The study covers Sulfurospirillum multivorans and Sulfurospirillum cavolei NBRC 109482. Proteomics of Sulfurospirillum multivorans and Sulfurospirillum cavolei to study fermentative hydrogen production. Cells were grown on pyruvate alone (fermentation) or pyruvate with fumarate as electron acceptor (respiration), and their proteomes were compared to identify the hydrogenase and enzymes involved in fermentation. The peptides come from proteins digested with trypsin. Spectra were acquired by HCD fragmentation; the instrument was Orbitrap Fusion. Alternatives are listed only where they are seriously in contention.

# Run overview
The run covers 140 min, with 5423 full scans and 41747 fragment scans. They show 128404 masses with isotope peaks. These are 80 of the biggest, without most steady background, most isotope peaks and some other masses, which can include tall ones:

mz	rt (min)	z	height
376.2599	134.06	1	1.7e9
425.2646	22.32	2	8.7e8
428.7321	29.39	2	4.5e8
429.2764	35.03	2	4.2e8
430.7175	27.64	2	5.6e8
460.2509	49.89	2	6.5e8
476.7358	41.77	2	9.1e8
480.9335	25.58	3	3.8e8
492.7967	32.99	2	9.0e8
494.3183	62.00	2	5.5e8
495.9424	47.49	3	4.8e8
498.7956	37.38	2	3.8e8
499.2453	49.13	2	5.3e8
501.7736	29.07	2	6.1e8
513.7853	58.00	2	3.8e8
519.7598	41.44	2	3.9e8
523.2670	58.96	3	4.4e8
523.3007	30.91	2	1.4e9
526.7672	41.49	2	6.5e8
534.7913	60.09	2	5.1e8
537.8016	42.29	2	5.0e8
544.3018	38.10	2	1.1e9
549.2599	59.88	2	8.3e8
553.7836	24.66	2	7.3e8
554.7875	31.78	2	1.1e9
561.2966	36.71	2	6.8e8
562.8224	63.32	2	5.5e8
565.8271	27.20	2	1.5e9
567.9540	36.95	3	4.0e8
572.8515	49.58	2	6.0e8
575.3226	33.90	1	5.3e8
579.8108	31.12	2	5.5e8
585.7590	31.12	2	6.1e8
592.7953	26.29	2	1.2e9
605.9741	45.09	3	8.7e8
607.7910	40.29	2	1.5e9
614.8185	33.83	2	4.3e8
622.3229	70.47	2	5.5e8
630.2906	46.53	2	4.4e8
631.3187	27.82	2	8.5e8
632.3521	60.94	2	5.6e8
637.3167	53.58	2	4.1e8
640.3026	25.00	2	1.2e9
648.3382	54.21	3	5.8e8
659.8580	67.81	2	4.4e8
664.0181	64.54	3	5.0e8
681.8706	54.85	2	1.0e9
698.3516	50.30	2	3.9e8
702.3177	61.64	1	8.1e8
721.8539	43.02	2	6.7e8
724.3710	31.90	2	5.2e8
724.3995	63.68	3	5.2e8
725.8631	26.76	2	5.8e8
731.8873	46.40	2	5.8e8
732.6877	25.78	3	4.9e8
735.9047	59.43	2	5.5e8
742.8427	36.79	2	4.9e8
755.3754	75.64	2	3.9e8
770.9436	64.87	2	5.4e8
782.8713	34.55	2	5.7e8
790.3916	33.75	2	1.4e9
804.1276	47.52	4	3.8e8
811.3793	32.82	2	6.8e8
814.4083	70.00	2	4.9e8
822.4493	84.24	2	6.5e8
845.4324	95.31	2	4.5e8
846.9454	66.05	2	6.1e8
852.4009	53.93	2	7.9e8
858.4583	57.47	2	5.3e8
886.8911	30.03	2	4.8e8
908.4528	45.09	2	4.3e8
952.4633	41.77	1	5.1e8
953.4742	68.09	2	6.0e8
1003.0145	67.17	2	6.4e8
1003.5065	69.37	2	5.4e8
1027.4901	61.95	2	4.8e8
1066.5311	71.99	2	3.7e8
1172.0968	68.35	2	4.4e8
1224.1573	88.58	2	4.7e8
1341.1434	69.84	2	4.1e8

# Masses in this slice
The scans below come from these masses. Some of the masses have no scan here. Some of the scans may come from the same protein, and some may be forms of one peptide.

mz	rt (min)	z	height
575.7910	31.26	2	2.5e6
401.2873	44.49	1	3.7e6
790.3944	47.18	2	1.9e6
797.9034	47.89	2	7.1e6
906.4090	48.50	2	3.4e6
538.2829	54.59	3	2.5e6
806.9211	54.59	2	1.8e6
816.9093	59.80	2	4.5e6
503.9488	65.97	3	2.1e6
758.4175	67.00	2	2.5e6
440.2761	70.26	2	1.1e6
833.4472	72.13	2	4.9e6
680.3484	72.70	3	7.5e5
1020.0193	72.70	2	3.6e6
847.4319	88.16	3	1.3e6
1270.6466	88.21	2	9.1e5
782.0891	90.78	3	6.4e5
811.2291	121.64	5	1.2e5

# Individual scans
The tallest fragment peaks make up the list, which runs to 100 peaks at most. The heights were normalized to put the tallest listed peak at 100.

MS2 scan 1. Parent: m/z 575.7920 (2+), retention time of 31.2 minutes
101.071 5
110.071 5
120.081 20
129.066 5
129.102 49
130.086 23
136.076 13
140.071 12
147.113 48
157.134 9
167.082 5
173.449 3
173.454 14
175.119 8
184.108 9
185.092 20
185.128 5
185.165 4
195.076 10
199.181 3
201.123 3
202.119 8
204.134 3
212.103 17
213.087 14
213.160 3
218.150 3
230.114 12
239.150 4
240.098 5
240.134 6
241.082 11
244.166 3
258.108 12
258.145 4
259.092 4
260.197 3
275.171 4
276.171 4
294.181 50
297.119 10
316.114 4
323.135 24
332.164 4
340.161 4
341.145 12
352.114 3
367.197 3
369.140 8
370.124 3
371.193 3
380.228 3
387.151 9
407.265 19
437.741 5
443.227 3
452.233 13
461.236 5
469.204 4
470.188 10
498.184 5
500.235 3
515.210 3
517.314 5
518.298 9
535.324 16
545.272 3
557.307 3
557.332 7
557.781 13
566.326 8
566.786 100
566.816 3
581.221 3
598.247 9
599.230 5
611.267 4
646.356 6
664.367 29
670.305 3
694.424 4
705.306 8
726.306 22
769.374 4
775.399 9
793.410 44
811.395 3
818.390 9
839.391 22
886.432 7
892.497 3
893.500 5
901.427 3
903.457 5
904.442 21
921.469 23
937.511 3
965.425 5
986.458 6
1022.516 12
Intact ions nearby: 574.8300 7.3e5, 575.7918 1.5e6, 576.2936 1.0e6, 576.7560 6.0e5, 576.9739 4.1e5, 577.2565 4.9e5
Rank 1: QTQEEQLFK [99%]
Protein: Signal transduction histidine-protein kinase (SMUL_2736, A0AA86AQQ3)
Annotated peaks: 101.071 is a1+ | 120.081 is imm. F | 129.102 is y1-H2O+ | 130.086 is y1-NH3+ | 147.113 is y1+ | 202.119 is a2+ | 212.103 is b2-H2O+ | 213.087 is b2-NH3+ | 230.114 is b2+ | 240.098 is int. QE-H2O | 241.082 is int. EE-H2O | 258.108 is int. QE | 259.092 is int. EE | 276.171 is y2-H2O+ | 294.181 is y2+ | 340.161 is b3-H2O+ | 341.145 is b3-NH3+ | 369.140 is int. QEE-H2O | 371.193 is int. EQL | 387.151 is int. QEE | 407.265 is y3+ | 452.233 is y7-H2O++ | 461.236 is y7++ | 469.204 is b4-H2O+ | 470.188 is b4-NH3+ | 500.235 is int. EEQL | 515.210 is int. QEEQ | 517.314 is y4-H2O+ | 518.298 is y4-NH3+ | 535.324 is y4+ | 566.786 is prec-H2O++ | 598.247 is b5-H2O+ | 599.230 is b5-NH3+ | 646.356 is y5-H2O+ | 664.367 is y5+ | 726.306 is b6-H2O+ | 775.399 is y6-H2O+ | 793.410 is y6+ | 839.391 is b7-H2O+ | 903.457 is y7-H2O+ | 904.442 is y7-NH3+ | 921.469 is y7+ | 986.458 is b8-H2O+ | 1022.516 is y8+

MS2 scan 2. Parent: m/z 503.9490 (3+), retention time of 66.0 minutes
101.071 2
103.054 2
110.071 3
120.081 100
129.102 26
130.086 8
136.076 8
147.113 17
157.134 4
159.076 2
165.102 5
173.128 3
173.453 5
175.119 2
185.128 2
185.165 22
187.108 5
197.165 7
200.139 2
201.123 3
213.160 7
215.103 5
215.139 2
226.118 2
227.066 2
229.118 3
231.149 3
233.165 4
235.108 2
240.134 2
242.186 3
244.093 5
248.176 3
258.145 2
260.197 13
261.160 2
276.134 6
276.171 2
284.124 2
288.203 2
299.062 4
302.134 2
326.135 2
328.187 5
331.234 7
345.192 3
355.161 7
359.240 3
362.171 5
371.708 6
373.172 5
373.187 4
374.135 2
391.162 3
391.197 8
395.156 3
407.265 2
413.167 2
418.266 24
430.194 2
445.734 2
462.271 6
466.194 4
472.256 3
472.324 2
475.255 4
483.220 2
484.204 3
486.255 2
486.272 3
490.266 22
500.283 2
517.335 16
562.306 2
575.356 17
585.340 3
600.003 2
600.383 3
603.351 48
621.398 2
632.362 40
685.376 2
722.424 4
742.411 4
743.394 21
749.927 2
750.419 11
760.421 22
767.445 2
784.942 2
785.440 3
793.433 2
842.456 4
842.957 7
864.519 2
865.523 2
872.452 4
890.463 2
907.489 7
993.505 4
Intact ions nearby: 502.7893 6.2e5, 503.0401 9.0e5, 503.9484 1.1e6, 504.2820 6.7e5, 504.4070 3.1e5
Rank 1: KFDVLFQDVSALK [99%]
Protein: Signal transduction histidine-protein kinase (SMUL_2736, A0AA86AQQ3)
Annotated peaks: 101.071 is imm. Q | 120.081 is imm. F | 129.102 is y1-H2O+ | 130.086 is y1-NH3+ | 147.113 is y1+ | 157.134 is int. AL-CO | 159.076 is int. SA | 185.128 is int. AL | 185.165 is int. VL-CO | 187.108 is int. VS | 201.123 is y4-NH3++ | 213.160 is int. VL | 215.103 is int. DV | 233.165 is int. LF-CO | 240.134 is int. VSA-H2O | 242.186 is y2-H2O+ | 244.093 is int. QD | 248.176 is a2+ | 258.145 is int. VSA | 260.197 is y2+ | 261.160 is int. LF | 276.134 is int. FQ | 276.171 is b2+ | 284.124 is int. DVS-H2O | 302.134 is int. DVS | 328.187 is int. DVL | 331.234 is y3+ | 362.171 is int. FDV | 371.708 is y7-H2O++ | 373.172 is int. DVSA | 373.187 is b3-H2O+ | 391.162 is int. FQD | 391.197 is b3+ | 418.266 is y4+ | 430.194 is int. QDVS | 445.734 is y8-NH3++ | 462.271 is a4+ | 472.256 is b4-H2O+ | 475.255 is int. FDVL | 490.266 is b4+ | 517.335 is y5+ | 575.356 is a5+ | 585.340 is b5-H2O+ | 603.351 is b5+ | 632.362 is y6+ | 722.424 is a6+ | 742.411 is y7-H2O+ | 743.394 is y7-NH3+ | 750.419 is b6+ | 760.421 is y7+ | 890.463 is y8-NH3+ | 907.489 is y8+ | 993.505 is b8+

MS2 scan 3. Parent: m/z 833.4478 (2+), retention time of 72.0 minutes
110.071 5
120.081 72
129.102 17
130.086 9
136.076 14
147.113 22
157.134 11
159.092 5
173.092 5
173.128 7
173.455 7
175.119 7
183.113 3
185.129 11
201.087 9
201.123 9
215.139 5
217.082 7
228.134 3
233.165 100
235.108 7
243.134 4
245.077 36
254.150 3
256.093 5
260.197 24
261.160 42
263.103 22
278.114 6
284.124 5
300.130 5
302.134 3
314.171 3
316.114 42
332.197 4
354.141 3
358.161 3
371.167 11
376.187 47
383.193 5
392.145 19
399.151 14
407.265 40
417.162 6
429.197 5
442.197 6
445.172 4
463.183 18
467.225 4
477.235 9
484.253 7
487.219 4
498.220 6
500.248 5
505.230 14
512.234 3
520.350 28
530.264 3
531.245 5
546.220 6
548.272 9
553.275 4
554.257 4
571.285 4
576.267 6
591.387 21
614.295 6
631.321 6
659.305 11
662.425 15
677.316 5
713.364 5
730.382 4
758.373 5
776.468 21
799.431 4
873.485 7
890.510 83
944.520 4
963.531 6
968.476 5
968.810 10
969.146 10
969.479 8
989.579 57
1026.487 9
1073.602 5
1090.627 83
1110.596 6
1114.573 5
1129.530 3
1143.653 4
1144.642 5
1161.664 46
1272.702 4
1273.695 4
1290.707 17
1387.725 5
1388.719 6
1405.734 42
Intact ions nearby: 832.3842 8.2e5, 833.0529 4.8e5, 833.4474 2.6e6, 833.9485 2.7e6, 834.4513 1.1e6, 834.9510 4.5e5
Rank 1: LFDEATVNNAALFLK [99%]
Protein: Signal transduction histidine-protein kinase (SMUL_2736, A0AA86AQQ3)
Annotated peaks: 120.081 is imm. F | 129.102 is y1-H2O+ | 130.086 is y1-NH3+ | 147.113 is y1+ | 157.134 is int. AL-CO | 173.092 is int. AT | 173.128 is int. TV-CO | 183.113 is int. TV-H2O | 185.129 is int. AL | 201.087 is int. EA | 201.123 is int. TV | 217.082 is int. DE-CO | 233.165 is a2+ | 235.108 is int. FD-CO | 245.077 is int. DE | 260.197 is y2+ | 261.160 is b2+ | 263.103 is int. FD | 284.124 is int. EAT-H2O | 300.130 is int. NNA | 302.134 is int. EAT | 316.114 is int. DEA | 332.197 is int. ALF | 371.167 is int. NNAA | 376.187 is b3+ | 392.145 is int. FDE | 407.265 is y3+ | 417.162 is int. DEAT | 463.183 is int. FDEA | 477.235 is a4+ | 487.219 is b4-H2O+ | 505.230 is b4+ | 520.350 is y4+ | 548.272 is a5+ | 576.267 is b5+ | 591.387 is y5+ | 659.305 is b6-H2O+ | 662.425 is y6+ | 677.316 is b6+ | 758.373 is b7-H2O+ | 776.468 is y7+ | 873.485 is y8-NH3+ | 890.510 is y8+ | 989.579 is y9+ | 1073.602 is y10-NH3+ | 1090.627 is y10+ | 1143.653 is y11-H2O+ | 1144.642 is y11-NH3+ | 1161.664 is y11+ | 1272.702 is y12-H2O+ | 1273.695 is y12-H2O+ 13C | 1290.707 is y12+ | 1387.725 is y13-H2O+ | 1388.719 is y13-NH3+ | 1405.734 is y13+

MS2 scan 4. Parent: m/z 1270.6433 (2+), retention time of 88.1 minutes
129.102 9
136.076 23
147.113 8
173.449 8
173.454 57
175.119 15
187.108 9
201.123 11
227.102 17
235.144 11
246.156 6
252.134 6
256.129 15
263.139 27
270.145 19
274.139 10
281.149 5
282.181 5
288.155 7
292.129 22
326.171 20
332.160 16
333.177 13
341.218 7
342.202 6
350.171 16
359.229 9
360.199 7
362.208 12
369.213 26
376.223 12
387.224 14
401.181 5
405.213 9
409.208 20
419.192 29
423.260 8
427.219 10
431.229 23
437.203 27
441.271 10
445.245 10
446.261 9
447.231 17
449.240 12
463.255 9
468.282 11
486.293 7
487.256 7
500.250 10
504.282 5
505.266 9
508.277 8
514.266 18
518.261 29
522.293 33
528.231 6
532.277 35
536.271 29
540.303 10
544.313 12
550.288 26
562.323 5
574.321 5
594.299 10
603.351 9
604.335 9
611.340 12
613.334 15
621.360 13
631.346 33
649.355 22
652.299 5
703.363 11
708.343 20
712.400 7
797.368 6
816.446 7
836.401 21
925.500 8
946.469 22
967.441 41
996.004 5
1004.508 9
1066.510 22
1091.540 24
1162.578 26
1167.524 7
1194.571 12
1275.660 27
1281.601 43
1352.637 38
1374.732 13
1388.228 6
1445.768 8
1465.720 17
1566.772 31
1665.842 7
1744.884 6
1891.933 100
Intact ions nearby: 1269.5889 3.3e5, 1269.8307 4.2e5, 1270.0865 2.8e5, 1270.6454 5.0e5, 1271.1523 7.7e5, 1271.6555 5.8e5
Rank 1: LSSVYVPEVTLASQVMQNFSNAR [99%]
Protein: Signal transduction histidine-protein kinase (SMUL_2736, A0AA86AQQ3)
Annotated peaks: 136.076 is imm. Y | 175.119 is y1+ | 187.108 is int. SV | 201.123 is b2+ | 227.102 is int. PE | 235.144 is int. VY-CO | 246.156 is y2+ | 256.129 is int. SSV-H2O | 263.139 is int. VY | 270.145 is b3-H2O+ | 274.139 is int. SSV | 288.155 is b3+ | 326.171 is int. VPE | 332.160 is int. SVY-H2O | 350.171 is int. SVY | 359.229 is a4+ | 360.199 is y3+ | 362.208 is int. VYV | 369.213 is b4-H2O+ | 387.224 is b4+ | 427.219 is int. PEVT | 437.203 is int. SSVY | 447.231 is y4+ | 449.240 is int. SVYV | 522.293 is a5+ | 532.277 is b5-H2O+ | 540.303 is int. PEVTL | 550.288 is b5+ | 594.299 is y5+ | 611.340 is int. PEVTLA | 621.360 is a6+ | 631.346 is b6-H2O+ | 649.355 is b6+ | 708.343 is y6+ | 836.401 is y7+ | 946.469 is y17++ | 967.441 is y8+ | 996.004 is y18++ | 1066.510 is y9+ | 1194.571 is y10+ | 1281.601 is y11+ | 1352.637 is y12+ | 1465.720 is y13+ | 1566.772 is y14+ | 1665.842 is y15+ | 1891.933 is y17+
Further peaks fit a co-eluting peptide: YQLFNMANNAVLASGMIEQIGEK (2+, m/z 1271.13): 147.113 is y1+ | 292.129 is b2+ | 333.177 is y3+ | 405.213 is b3+ | 446.261 is y4+ | 574.321 is y5+ | 703.363 is y6+ | 797.368 is b6+ | 816.446 is y7+ | 1004.508 is y9+ | 1091.540 is y10+ | 1162.578 is y11+ | 1167.524 is b10+ | 1275.660 is y12+ | 1374.732 is y13+ | 1445.768 is y14+ | 1744.884 is y17+

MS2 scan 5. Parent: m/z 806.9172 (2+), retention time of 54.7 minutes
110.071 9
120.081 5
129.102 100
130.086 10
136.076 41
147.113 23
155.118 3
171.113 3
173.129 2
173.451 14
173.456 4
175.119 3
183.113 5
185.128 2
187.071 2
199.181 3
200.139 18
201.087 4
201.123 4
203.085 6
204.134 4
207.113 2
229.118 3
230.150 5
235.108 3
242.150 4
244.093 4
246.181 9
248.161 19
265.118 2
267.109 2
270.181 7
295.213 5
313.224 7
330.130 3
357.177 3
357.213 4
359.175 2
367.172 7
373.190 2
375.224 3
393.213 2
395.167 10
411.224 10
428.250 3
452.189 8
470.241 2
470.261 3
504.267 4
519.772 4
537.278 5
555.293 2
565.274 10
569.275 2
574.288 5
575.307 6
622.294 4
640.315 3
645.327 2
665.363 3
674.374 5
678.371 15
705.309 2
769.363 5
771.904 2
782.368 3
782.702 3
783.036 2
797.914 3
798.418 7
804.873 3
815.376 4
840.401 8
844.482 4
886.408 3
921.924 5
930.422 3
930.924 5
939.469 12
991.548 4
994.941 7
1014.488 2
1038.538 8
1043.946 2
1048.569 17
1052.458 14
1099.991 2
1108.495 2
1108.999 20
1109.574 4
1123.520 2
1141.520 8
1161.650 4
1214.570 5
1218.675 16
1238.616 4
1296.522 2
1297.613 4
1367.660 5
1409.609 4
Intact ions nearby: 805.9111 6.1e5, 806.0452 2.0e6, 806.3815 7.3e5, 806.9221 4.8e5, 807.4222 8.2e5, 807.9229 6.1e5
Rank 1: AGEHGLGFAVVAEEVK [99%]
Protein: Signal transduction histidine-protein kinase (SMUL_2736, A0AA86AQQ3)
Annotated peaks: 110.071 is imm. H | 120.081 is imm. F | 129.102 is y1-H2O+ | 130.086 is y1-NH3+ | 147.113 is y1+ | 246.181 is y2+ | 270.181 is int. AVV | 330.130 is int. AEE | 357.213 is y3-H2O+ | 367.172 is a4+ | 375.224 is y3+ | 395.167 is b4+ | 452.189 is b5+ | 470.241 is b10++ | 504.267 is y4+ | 519.772 is b11++ | 537.278 is a6+ | 555.293 is b12++ | 565.274 is b6+ | 575.307 is y5+ | 622.294 is b7+ | 674.374 is y6+ | 678.371 is y13++ | 769.363 is b8+ | 797.914 is prec-H2O++ | 840.401 is b9+ | 844.482 is y8+ | 939.469 is b10+ | 991.548 is y9+ | 1038.538 is b11+ | 1048.569 is y10+ | 1109.574 is b12+ | 1161.650 is y11+ | 1218.675 is y12+ | 1238.616 is b13+ | 1367.660 is b14+

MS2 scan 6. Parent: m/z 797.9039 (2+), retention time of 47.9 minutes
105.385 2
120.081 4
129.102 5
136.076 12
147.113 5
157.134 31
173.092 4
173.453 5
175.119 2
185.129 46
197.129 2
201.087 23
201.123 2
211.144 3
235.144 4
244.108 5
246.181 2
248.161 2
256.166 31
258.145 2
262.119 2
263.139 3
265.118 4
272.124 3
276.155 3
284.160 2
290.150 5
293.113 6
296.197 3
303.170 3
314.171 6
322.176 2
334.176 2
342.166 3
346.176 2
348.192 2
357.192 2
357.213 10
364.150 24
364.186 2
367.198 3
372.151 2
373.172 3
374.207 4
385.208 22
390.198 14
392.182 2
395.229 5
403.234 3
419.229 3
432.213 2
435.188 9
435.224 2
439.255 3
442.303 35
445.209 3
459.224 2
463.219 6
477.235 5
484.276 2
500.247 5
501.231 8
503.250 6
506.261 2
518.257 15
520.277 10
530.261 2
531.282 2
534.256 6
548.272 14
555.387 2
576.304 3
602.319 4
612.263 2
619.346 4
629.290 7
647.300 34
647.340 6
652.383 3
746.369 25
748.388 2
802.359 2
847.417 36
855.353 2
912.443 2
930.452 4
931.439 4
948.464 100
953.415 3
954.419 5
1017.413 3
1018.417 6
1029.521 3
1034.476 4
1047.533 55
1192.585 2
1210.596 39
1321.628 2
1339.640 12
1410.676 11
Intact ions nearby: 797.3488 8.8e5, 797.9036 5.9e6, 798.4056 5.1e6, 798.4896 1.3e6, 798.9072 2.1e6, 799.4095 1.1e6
Rank 1: ALAEYVTTVEQNEK [99%]
Protein: Signal transduction histidine-protein kinase (SMUL_2736, A0AA86AQQ3)
Annotated peaks: 129.102 is y1-H2O+ | 136.076 is imm. Y | 147.113 is y1+ | 157.134 is a2+ | 173.092 is int. AE-CO | 185.129 is b2+ | 201.087 is int. AE | 201.123 is int. VT | 235.144 is int. YV-CO | 256.166 is b3+ | 258.145 is y2-H2O+ | 263.139 is int. YV | 265.118 is int. EY-CO | 276.155 is y2+ | 293.113 is int. EY | 314.171 is int. LAE | 346.176 is int. YVT-H2O | 357.213 is a4+ | 364.150 is int. AEY | 364.186 is int. YVT | 367.198 is b4-H2O+ | 372.151 is int. EQN | 373.172 is y3-NH3+ | 385.208 is b4+ | 390.198 is y3+ | 392.182 is int. EYV | 463.219 is int. AEYV | 477.235 is int. LAEY | 500.247 is y4-H2O+ | 501.231 is y4-NH3+ | 518.257 is y4+ | 520.277 is a5+ | 530.261 is b5-H2O+ | 548.272 is b5+ | 619.346 is a6+ | 629.290 is y5-H2O+ | 647.300 is y5+ | 647.340 is b6+ | 746.369 is y6+ | 748.388 is b7+ | 847.417 is y7+ | 930.452 is y8-H2O+ | 931.439 is y8-NH3+ | 948.464 is y8+ | 1029.521 is y9-H2O+ | 1047.533 is y9+ | 1192.585 is y10-H2O+ | 1210.596 is y10+ | 1321.628 is y11-H2O+ | 1339.640 is y11+ | 1410.676 is y12+

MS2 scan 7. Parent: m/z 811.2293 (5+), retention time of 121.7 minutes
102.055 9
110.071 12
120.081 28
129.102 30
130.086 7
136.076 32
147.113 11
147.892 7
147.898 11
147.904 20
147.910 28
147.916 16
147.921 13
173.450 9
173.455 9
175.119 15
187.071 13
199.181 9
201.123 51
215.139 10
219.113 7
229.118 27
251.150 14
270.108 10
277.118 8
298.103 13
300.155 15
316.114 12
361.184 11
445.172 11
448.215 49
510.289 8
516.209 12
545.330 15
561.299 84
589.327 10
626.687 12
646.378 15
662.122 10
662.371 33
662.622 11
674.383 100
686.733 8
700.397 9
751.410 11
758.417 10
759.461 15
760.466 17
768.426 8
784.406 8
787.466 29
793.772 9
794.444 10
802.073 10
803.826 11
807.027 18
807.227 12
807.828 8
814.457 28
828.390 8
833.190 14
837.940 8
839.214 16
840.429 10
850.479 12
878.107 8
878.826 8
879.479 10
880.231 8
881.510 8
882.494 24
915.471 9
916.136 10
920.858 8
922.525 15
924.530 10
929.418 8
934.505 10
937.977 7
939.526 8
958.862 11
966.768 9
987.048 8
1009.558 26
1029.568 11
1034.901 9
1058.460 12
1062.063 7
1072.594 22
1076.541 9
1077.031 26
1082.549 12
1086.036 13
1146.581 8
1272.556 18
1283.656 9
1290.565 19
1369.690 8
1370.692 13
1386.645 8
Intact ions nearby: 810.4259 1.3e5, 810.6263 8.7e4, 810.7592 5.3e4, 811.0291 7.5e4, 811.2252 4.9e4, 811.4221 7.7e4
Rank 1: no reliable match

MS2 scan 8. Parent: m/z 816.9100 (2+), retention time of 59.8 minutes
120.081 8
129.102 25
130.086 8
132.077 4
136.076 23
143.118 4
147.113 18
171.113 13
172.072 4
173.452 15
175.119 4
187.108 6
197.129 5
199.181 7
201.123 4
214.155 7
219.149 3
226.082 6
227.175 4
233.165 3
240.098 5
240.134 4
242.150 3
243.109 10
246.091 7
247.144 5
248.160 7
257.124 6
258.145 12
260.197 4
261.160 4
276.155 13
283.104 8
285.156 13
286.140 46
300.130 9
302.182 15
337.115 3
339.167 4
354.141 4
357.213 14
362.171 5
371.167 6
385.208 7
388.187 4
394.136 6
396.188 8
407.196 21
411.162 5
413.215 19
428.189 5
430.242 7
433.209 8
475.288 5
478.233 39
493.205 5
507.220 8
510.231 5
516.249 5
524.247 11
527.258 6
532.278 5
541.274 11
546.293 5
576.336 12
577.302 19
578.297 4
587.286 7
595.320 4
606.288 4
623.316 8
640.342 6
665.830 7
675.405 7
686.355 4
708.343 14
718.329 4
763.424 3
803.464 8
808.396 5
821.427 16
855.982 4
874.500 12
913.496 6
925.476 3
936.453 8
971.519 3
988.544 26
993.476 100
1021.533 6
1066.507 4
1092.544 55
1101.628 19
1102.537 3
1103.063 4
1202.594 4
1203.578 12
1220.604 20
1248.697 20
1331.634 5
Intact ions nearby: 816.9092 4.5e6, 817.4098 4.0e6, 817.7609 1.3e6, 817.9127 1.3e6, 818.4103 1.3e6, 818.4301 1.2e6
Rank 1: IGNQQVGDLMVAMEK [99%]
Protein: Signal transduction histidine-protein kinase (SMUL_2736, A0AA86AQQ3)
Annotated peaks: 129.102 is y1-H2O+ | 130.086 is y1-NH3+ | 143.118 is a2+ | 147.113 is y1+ | 171.113 is b2+ | 172.072 is int. GN | 243.109 is int. NQ | 257.124 is int. QQ | 258.145 is y2-H2O+ | 276.155 is y2+ | 285.156 is b3+ | 300.130 is int. GNQ | 371.167 is int. NQQ | 396.188 is b4-NH3+ | 407.196 is y3+ | 413.215 is b4+ | 428.189 is int. GNQQ | 478.233 is y4+ | 524.247 is b5-NH3+ | 541.274 is b5+ | 577.302 is y5+ | 623.316 is b6-NH3+ | 640.342 is b6+ | 665.830 is y12-H2O++ | 708.343 is y6+ | 808.396 is prec-NH3++ | 821.427 is y7+ | 925.476 is b9+ | 936.453 is y8+ | 993.476 is y9+ | 1092.544 is y10+ | 1202.594 is y11-H2O+ | 1203.578 is y11-NH3+ | 1220.604 is y11+ | 1331.634 is y12-NH3+
Further peaks fit a co-eluting peptide: VADVFLNAQVTNITK (2+, m/z 816.95): 248.160 is y2+ | 286.140 is b3+ | 385.208 is b4+ | 475.288 is y4+ | 532.278 is b5+ | 576.336 is y5+ | 675.405 is y6+ | 803.464 is y7+ | 874.500 is y8+ | 988.544 is y9+ | 1101.628 is y10+ | 1248.697 is y11+

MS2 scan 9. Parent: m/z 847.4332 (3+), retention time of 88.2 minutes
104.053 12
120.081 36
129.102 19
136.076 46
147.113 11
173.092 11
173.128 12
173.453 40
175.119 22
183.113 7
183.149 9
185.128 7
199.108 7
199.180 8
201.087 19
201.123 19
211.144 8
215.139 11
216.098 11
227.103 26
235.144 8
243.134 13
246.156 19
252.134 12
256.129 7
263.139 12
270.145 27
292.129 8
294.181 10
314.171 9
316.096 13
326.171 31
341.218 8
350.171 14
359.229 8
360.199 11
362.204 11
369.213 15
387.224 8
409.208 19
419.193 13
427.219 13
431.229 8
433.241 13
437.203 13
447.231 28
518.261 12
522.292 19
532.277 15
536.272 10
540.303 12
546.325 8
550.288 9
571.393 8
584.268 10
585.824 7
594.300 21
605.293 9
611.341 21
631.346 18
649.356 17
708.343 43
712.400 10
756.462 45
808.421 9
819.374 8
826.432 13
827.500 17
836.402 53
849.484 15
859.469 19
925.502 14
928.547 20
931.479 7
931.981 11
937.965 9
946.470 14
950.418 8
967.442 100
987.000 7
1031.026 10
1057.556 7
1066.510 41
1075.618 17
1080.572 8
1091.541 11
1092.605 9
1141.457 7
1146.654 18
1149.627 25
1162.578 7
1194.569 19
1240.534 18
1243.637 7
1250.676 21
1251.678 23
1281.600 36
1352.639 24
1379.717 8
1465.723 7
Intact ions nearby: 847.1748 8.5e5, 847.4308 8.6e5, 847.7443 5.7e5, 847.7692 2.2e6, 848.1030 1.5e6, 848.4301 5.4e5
Same neutral mass as scan 4, at another charge and at about the same time. The peaks in common include scan 4's y7+, y8+, y9+, y10+, y11+, y12+, y13+ and y17++.
Rank 1: LSSVYVPEVTLASQVMQNFSNAR [99%]
Protein: Signal transduction histidine-protein kinase (SMUL_2736, A0AA86AQQ3)
Annotated peaks: 104.053 is imm. M | 120.081 is imm. F | 136.076 is imm. Y | 173.128 is a2+ | 175.119 is y1+ | 183.113 is b2-H2O+ | 185.128 is int. LA | 199.108 is int. PE-CO | 201.123 is b2+ | 215.139 is int. TL | 216.098 is int. SQ | 227.103 is int. PE | 235.144 is int. VY-CO | 246.156 is y2+ | 263.139 is int. VY | 270.145 is b3-H2O+ | 326.171 is int. VPE | 350.171 is int. SVY | 359.229 is a4+ | 360.199 is y3+ | 369.213 is b4-H2O+ | 387.224 is b4+ | 427.219 is int. PEVT | 437.203 is int. SSVY | 447.231 is y4+ | 522.292 is a5+ | 532.277 is b5-H2O+ | 540.303 is int. PEVTL | 550.288 is b5+ | 594.300 is y5+ | 611.341 is int. PEVTLA | 631.346 is b6-H2O+ | 649.356 is b6+ | 708.343 is y6+ | 819.374 is y7-NH3+ | 836.402 is y7+ | 937.965 is y17-NH3++ | 946.470 is y17++ | 950.418 is y8-NH3+ | 967.442 is y8+ | 987.000 is y18-H2O++ | 1057.556 is b10-H2O+ | 1066.510 is y9+ | 1194.569 is y10+ | 1281.600 is y11+ | 1352.639 is y12+ | 1465.723 is y13+

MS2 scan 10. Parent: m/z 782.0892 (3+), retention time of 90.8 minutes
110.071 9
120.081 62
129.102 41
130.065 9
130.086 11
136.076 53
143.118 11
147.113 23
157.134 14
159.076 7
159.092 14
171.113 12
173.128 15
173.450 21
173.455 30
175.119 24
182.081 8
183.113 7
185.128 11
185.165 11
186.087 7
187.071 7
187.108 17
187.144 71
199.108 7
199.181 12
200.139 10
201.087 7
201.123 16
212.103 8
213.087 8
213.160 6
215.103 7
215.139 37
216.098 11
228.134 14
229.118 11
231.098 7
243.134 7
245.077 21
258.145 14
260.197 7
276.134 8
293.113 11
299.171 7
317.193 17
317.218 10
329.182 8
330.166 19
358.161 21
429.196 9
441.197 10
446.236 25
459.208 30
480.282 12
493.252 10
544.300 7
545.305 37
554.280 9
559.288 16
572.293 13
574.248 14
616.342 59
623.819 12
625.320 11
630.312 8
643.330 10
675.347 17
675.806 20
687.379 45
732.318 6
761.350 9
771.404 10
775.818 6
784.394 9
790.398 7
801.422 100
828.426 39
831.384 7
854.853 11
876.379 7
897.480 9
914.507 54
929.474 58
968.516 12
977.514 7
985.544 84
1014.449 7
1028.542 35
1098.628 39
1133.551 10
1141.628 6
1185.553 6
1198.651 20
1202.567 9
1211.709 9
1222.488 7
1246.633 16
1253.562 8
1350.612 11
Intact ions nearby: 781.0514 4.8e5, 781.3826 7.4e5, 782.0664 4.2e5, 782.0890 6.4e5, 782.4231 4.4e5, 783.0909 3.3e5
Rank 1: TIDEIAFQTNLLALNAAVEAAR [99%]
Protein: Signal transduction histidine-protein kinase (SMUL_2736, A0AA86AQQ3)
Annotated peaks: 120.081 is imm. F | 143.118 is int. AV-CO | 157.134 is int. IA-CO | 171.113 is int. AV | 175.119 is y1+ | 185.128 is int. IA | 186.087 is int. NA | 187.144 is a2+ | 200.139 is int. NL-CO | 201.087 is int. EA | 201.123 is int. ID-CO | 215.139 is b2+ | 216.098 is int. TN | 228.134 is int. NL | 229.118 is int. ID | 243.134 is int. EI | 245.077 is int. DE | 276.134 is int. FQ | 299.171 is int. ALN | 317.193 is y3+ | 329.182 is int. TNL | 330.166 is b3+ | 358.161 is int. IDE | 429.196 is int. DEIA | 441.197 is b4-H2O+ | 446.236 is y4+ | 459.208 is b4+ | 544.300 is a5+ | 545.305 is y5+ | 554.280 is b5-H2O+ | 572.293 is b5+ | 616.342 is y6+ | 625.320 is b6-H2O+ | 643.330 is b6+ | 687.379 is y7+ | 784.394 is y8-NH3+ | 790.398 is b7+ | 801.422 is y8+ | 897.480 is y9-NH3+ | 914.507 is y9+ | 968.516 is y10-NH3+ | 985.544 is y10+ | 1098.628 is y11+ | 1133.551 is b10+ | 1211.709 is y12+ | 1246.633 is b11+

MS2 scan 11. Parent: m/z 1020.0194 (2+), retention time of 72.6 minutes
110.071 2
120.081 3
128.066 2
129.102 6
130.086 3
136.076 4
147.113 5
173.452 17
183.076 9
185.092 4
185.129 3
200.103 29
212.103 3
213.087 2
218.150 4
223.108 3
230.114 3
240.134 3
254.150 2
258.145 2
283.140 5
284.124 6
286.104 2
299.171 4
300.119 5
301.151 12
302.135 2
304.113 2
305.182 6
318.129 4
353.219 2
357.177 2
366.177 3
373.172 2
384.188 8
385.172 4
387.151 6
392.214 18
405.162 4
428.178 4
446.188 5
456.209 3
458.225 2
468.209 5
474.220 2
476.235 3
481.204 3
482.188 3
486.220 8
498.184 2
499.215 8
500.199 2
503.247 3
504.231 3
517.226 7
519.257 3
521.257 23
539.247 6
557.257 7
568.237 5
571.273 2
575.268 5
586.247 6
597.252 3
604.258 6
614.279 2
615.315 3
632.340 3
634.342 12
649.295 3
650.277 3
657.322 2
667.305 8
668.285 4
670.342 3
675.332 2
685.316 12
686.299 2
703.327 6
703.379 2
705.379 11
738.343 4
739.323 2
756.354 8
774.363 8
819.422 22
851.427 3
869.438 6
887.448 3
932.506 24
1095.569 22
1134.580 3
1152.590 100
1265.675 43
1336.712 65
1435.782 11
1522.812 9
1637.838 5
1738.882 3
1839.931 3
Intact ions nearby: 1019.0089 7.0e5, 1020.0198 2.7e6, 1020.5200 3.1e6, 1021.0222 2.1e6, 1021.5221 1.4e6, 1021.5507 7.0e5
Rank 1: AQTTDSVALGYLNAIESSAK [99%]
Protein: Signal transduction histidine-protein kinase (SMUL_2736, A0AA86AQQ3)
Annotated peaks: 129.102 is y1-H2O+ | 130.086 is y1-NH3+ | 136.076 is imm. Y | 147.113 is y1+ | 183.076 is b2-NH3+ | 185.129 is int. AL | 200.103 is b2+ | 212.103 is int. QT-H2O | 218.150 is y2+ | 230.114 is int. QT | 240.134 is int. SVA-H2O | 258.145 is int. SVA | 283.140 is b3-H2O+ | 284.124 is b3-NH3+ | 286.104 is int. TDS-H2O | 299.171 is int. LNA | 300.119 is int. TTD-H2O | 301.151 is b3+ | 302.135 is int. DSV | 304.113 is int. TDS | 305.182 is y3+ | 318.129 is int. TTD | 373.172 is int. DSVA | 384.188 is b4-H2O+ | 385.172 is b4-NH3+ | 392.214 is y4+ | 405.162 is int. TTDS | 446.188 is int. QTTD | 499.215 is b5-H2O+ | 500.199 is b5-NH3+ | 503.247 is y5-H2O+ | 504.231 is y5-NH3+ | 517.226 is b5+ | 521.257 is y5+ | 586.247 is b6-H2O+ | 604.258 is b6+ | 634.342 is y6+ | 675.332 is a7+ | 685.316 is b7-H2O+ | 686.299 is b7-NH3+ | 703.327 is b7+ | 705.379 is y7+ | 756.354 is b8-H2O+ | 774.363 is b8+ | 819.422 is y8+ | 869.438 is b9-H2O+ | 887.448 is b9+ | 932.506 is y9+ | 1095.569 is y10+ | 1134.580 is y11-H2O+ | 1152.590 is y11+ | 1265.675 is y12+ | 1336.712 is y13+ | 1435.782 is y14+ | 1522.812 is y15+ | 1637.838 is y16+ | 1738.882 is y17+ | 1839.931 is y18+

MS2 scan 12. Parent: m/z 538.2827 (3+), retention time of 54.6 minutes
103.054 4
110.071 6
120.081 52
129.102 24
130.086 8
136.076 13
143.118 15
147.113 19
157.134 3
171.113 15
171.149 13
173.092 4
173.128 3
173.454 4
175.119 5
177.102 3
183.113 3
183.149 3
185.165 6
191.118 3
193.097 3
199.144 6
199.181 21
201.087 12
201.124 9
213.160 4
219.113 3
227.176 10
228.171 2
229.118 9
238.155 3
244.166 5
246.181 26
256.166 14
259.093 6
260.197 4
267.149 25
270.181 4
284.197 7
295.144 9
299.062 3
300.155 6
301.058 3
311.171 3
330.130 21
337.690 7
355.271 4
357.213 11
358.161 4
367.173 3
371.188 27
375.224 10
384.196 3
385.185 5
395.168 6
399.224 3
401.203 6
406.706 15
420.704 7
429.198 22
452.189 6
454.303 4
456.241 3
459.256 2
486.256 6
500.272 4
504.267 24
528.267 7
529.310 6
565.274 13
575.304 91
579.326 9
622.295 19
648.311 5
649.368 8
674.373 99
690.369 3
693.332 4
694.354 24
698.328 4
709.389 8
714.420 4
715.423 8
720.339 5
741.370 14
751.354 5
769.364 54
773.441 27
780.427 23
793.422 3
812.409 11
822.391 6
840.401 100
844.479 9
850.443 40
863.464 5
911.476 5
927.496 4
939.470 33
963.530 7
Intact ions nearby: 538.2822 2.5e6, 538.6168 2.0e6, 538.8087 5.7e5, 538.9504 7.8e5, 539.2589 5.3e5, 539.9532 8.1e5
The same neutral mass as scan 5, at another charge and at about the same time. The peaks in common include scan 5's b10+, y1+, y2+, y3+, y4+, y5+, y6+ and y8+.
Rank 1: AGEHGLGFAVVAEEVK [99%]
Protein: Signal transduction histidine-protein kinase (SMUL_2736, A0AA86AQQ3)
Annotated peaks: 110.071 is imm. H | 120.081 is imm. F | 129.102 is y1-H2O+ | 130.086 is y1-NH3+ | 143.118 is int. GL-CO | 147.113 is y1+ | 171.113 is int. GL | 171.149 is int. VV-CO | 173.092 is int. AE-CO | 191.118 is int. FA-CO | 199.144 is int. VV | 201.087 is int. AE | 201.124 is int. EV-CO | 219.113 is int. FA | 228.171 is y2-H2O+ | 229.118 is int. EV | 246.181 is y2+ | 259.093 is int. EE | 270.181 is int. AVV | 300.155 is int. VAE | 330.130 is int. AEE | 337.690 is y6++ | 357.213 is y3-H2O+ | 358.161 is int. EEV | 367.173 is a4+ | 375.224 is y3+ | 385.185 is b8++ | 395.168 is b4+ | 399.224 is int. VVAE | 420.704 is b9++ | 429.198 is int. VAEE | 452.189 is b5+ | 486.256 is y4-H2O+ | 504.267 is y4+ | 565.274 is b6+ | 575.304 is y5+ | 622.295 is b7+ | 674.373 is y6+ | 741.370 is a8+ | 751.354 is b8-H2O+ | 769.364 is b8+ | 773.441 is y7+ | 812.409 is a9+ | 822.391 is b9-H2O+ | 840.401 is b9+ | 844.479 is y8+ | 911.476 is a10+ | 939.470 is b10+

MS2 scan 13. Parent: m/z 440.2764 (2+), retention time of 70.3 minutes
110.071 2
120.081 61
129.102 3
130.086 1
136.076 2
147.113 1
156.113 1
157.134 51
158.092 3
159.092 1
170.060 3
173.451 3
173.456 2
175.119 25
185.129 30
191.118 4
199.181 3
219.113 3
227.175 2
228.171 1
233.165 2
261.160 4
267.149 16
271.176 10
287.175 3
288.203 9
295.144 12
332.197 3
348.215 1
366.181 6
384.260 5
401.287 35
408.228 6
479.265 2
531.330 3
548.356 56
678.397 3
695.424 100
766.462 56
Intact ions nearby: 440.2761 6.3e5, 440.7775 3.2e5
Rank 1: LAFFLIR [70%]; else LAFFLLR [30%]
Protein: Signal transduction histidine-protein kinase (SMUL_2736, A0AA86AQQ3)
Annotated peaks under the best match: 120.081 is imm. F | 157.134 is a2+ | 158.092 is y1-NH3+ | 175.119 is y1+ | 185.129 is b2+ | 191.118 is int. AF-CO | 199.181 is int. LI-CO | 219.113 is int. AF | 227.175 is int. LI | 233.165 is int. FL-CO | 261.160 is int. FL | 267.149 is int. FF-CO | 271.176 is y2-NH3+ | 288.203 is y2+ | 295.144 is int. FF | 332.197 is b3+ | 348.215 is y5++ | 366.181 is int. AFF | 384.260 is y3-NH3+ | 401.287 is y3+ | 408.228 is int. FFL | 479.265 is b4+ | 531.330 is y4-NH3+ | 548.356 is y4+ | 678.397 is y5-NH3+ | 695.424 is y5+ | 766.462 is y6+

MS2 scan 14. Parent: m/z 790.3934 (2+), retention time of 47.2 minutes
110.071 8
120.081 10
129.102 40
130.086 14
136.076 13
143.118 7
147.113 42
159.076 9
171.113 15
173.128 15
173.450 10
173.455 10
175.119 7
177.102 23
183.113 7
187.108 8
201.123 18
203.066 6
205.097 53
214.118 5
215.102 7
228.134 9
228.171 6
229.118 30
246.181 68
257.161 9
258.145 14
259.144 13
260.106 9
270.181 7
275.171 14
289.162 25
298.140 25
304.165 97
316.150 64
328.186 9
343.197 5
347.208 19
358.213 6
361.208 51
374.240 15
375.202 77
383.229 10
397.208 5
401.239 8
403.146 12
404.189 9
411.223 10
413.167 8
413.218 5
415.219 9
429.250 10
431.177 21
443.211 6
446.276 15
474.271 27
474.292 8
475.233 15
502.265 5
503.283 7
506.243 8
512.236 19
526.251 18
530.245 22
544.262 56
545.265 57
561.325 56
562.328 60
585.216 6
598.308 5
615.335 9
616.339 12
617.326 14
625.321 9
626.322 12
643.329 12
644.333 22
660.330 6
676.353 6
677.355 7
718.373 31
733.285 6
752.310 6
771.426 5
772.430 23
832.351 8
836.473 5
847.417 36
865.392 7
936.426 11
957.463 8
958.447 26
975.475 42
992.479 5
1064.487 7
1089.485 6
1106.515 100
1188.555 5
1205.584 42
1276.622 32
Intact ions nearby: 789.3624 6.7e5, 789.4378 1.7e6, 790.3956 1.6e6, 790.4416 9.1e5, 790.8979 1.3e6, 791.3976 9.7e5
Rank 1: GFVAVMQETNEVQK [99%]
Protein: Signal transduction histidine-protein kinase (SMUL_2736, A0AA86AQQ3)
Annotated peaks: 120.081 is imm. F | 129.102 is y1-H2O+ | 130.086 is y1-NH3+ | 147.113 is y1+ | 177.102 is a2+ | 205.097 is b2+ | 257.161 is y2-H2O+ | 258.145 is y2-NH3+ | 270.181 is int. VAV | 275.171 is y2+ | 304.165 is b3+ | 347.208 is a4+ | 374.240 is y3+ | 375.202 is b4+ | 446.276 is a5+ | 474.271 is b5+ | 503.283 is y4+ | 617.326 is y5+ | 718.373 is y6+ | 847.417 is y7+ | 957.463 is y8-H2O+ | 958.447 is y8-NH3+ | 975.475 is y8+ | 1089.485 is y9-NH3+ | 1106.515 is y9+ | 1205.584 is y10+ | 1276.622 is y11+
Further peaks fit a co-eluting peptide: SAEDIQALC[+57.0215]IGC[+57.0215]DK (2+, m/z 790.36): 159.076 is b2+ | 403.146 is b4+ | 752.310 is y6+ | 865.392 is y7+ | 936.426 is y8+ | 1064.487 is y9+

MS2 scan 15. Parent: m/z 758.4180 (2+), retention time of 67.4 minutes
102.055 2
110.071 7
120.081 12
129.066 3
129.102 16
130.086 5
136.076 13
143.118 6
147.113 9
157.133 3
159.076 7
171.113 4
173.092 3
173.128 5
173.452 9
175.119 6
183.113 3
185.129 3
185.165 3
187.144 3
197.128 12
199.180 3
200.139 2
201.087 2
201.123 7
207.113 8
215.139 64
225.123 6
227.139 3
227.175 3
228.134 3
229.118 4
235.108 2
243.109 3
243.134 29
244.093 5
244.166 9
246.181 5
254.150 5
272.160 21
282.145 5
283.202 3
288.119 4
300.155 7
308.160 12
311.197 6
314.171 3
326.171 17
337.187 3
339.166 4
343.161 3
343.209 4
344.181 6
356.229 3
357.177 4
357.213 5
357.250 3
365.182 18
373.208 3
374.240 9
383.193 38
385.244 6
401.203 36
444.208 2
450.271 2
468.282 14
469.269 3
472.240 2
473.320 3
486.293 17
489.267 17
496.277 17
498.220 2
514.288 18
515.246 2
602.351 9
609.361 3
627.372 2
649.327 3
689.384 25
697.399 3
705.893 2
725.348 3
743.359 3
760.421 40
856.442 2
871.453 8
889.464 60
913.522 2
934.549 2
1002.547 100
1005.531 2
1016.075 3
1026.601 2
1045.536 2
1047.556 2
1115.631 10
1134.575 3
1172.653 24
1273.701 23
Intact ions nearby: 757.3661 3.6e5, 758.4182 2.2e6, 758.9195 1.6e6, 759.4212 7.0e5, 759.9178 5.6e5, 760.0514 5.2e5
Rank 1: EITGIIEASIDQVK [99%]
Protein: Signal transduction histidine-protein kinase (SMUL_2736, A0AA86AQQ3)
Annotated peaks: 102.055 is a1+ | 129.102 is y1-H2O+ | 130.086 is y1-NH3+ | 143.118 is int. GI-CO | 147.113 is y1+ | 159.076 is int. TG | 171.113 is int. GI | 173.092 is int. EA-CO | 173.128 is int. SI-CO | 183.113 is int. SI-H2O | 199.180 is int. II-CO | 200.139 is int. QV-CO | 201.087 is int. EA | 201.123 is int. SI | 215.139 is a2+ | 225.123 is b2-H2O+ | 227.175 is int. II | 228.134 is int. QV | 229.118 is int. ID | 243.134 is b2+ | 244.093 is int. DQ | 246.181 is y2+ | 254.150 is int. ITG-H2O | 272.160 is int. ITG | 288.119 is int. EAS | 314.171 is int. IEA | 326.171 is b3-H2O+ | 343.161 is int. DQV | 344.181 is b3+ | 356.229 is y3-H2O+ | 357.177 is int. IDQ | 357.213 is y3-NH3+ | 373.208 is a4+ | 374.240 is y3+ | 383.193 is b4-H2O+ | 385.244 is int. ITGI | 401.203 is b4+ | 444.208 is int. SIDQ | 472.240 is y4-NH3+ | 486.293 is a5+ | 489.267 is y4+ | 496.277 is b5-H2O+ | 514.288 is b5+ | 602.351 is y5+ | 609.361 is b6-H2O+ | 627.372 is b6+ | 689.384 is y6+ | 760.421 is y7+ | 871.453 is y8-H2O+ | 889.464 is y8+ | 1002.547 is y9+ | 1115.631 is y10+ | 1172.653 is y11+ | 1273.701 is y12+

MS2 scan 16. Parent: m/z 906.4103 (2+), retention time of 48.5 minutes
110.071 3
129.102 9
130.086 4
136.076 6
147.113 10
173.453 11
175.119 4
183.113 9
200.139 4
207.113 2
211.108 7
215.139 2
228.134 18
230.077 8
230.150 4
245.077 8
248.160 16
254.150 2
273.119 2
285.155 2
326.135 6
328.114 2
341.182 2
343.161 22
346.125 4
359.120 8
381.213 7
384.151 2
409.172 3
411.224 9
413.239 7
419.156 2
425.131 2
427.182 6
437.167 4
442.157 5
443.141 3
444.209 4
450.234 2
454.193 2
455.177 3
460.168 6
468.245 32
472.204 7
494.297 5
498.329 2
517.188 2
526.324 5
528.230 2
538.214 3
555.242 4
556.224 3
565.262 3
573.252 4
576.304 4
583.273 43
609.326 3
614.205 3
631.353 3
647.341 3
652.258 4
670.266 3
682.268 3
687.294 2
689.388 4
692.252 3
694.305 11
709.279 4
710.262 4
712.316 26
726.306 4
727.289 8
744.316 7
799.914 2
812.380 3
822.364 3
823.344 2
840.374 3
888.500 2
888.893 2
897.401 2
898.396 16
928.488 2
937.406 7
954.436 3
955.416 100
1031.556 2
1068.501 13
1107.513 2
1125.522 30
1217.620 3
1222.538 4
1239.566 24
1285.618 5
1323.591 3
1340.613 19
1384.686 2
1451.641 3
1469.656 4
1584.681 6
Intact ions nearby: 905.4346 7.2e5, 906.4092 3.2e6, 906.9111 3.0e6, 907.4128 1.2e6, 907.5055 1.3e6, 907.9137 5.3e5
Rank 1: LNDETNGIGWENGYTK at M+1 [90%]
Annotated peaks: 129.102 is y1-H2O+ | 130.086 is y1-NH3+ | 136.076 is imm. Y | 147.113 is y1+ | 200.139 is a2+ | 211.108 is b2-NH3+ | 228.134 is b2+ | 230.150 is y2-H2O+ | 248.160 is y2+ | 273.119 is int. TNG | 285.155 is int. NGI | 326.135 is b3-NH3+ | 328.114 is int. DET-H2O | 343.161 is b3+ | 346.125 is int. DET | 359.120 is int. NDE | 411.224 is y3+ | 444.209 is a4+ | 450.234 is y4-H2O+ | 454.193 is b4-H2O+ | 455.177 is b4-NH3+ | 460.168 is int. NDET | 468.245 is y4+ | 472.204 is b4+ | 555.242 is b5-H2O+ | 556.224 is b5-NH3+ | 565.262 is y5-NH3+ | 573.252 is b5+ | 670.266 is b6-NH3+ | 687.294 is b6+ | 694.305 is y6-NH3+ | 726.306 is b7-H2O+ | 727.289 is b7-NH3+ | 744.316 is b7+ | 840.374 is b8-NH3+ | 937.406 is y8-NH3+ | 954.436 is y8+ | 1107.513 is y10-NH3+ | 1451.641 is y13-NH3+

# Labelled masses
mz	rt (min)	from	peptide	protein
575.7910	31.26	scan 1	QTQEEQLFK	Signal transduction histidine-protein kinase (A0AA86AQQ3)
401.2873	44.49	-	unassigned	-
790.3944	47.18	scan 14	GFVAVMQETNEVQK	Signal transduction histidine-protein kinase (A0AA86AQQ3)
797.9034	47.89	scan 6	ALAEYVTTVEQNEK	Signal transduction histidine-protein kinase (A0AA86AQQ3)
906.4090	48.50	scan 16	LNDETNGIGWENGYTK at M+1	-
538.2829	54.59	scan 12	AGEHGLGFAVVAEEVK	Signal transduction histidine-protein kinase (A0AA86AQQ3)
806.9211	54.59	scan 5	AGEHGLGFAVVAEEVK	Signal transduction histidine-protein kinase (A0AA86AQQ3)
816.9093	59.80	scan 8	IGNQQVGDLMVAMEK	Signal transduction histidine-protein kinase (A0AA86AQQ3)
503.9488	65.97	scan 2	KFDVLFQDVSALK	Signal transduction histidine-protein kinase (A0AA86AQQ3)
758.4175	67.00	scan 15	EITGIIEASIDQVK	Signal transduction histidine-protein kinase (A0AA86AQQ3)
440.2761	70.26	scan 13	LAFFLIR (I or L uncertain)	Signal transduction histidine-protein kinase (A0AA86AQQ3)
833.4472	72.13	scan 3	LFDEATVNNAALFLK	Signal transduction histidine-protein kinase (A0AA86AQQ3)
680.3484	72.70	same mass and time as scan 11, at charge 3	AQTTDSVALGYLNAIESSAK	Signal transduction histidine-protein kinase (A0AA86AQQ3)
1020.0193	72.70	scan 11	AQTTDSVALGYLNAIESSAK	Signal transduction histidine-protein kinase (A0AA86AQQ3)
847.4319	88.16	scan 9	LSSVYVPEVTLASQVMQNFSNAR	Signal transduction histidine-protein kinase (A0AA86AQQ3)
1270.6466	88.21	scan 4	LSSVYVPEVTLASQVMQNFSNAR	Signal transduction histidine-protein kinase (A0AA86AQQ3)
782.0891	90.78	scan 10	TIDEIAFQTNLLALNAAVEAAR	Signal transduction histidine-protein kinase (A0AA86AQQ3)
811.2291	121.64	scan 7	unassigned	-

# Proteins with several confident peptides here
- Scans 1, 2, 3, 4, 5, 6, 8, 9, 10, 11, 12, 13, 14 and 15: 12 peptides of Signal transduction histidine-protein kinase (SMUL_2736, A0AA86AQQ3). These scans cover residues 42-64, 118-131, 138-152, 159-167, 220-252, 260-273, 329-335, 417-431, 445-482 and 494-507 of its 659 residues.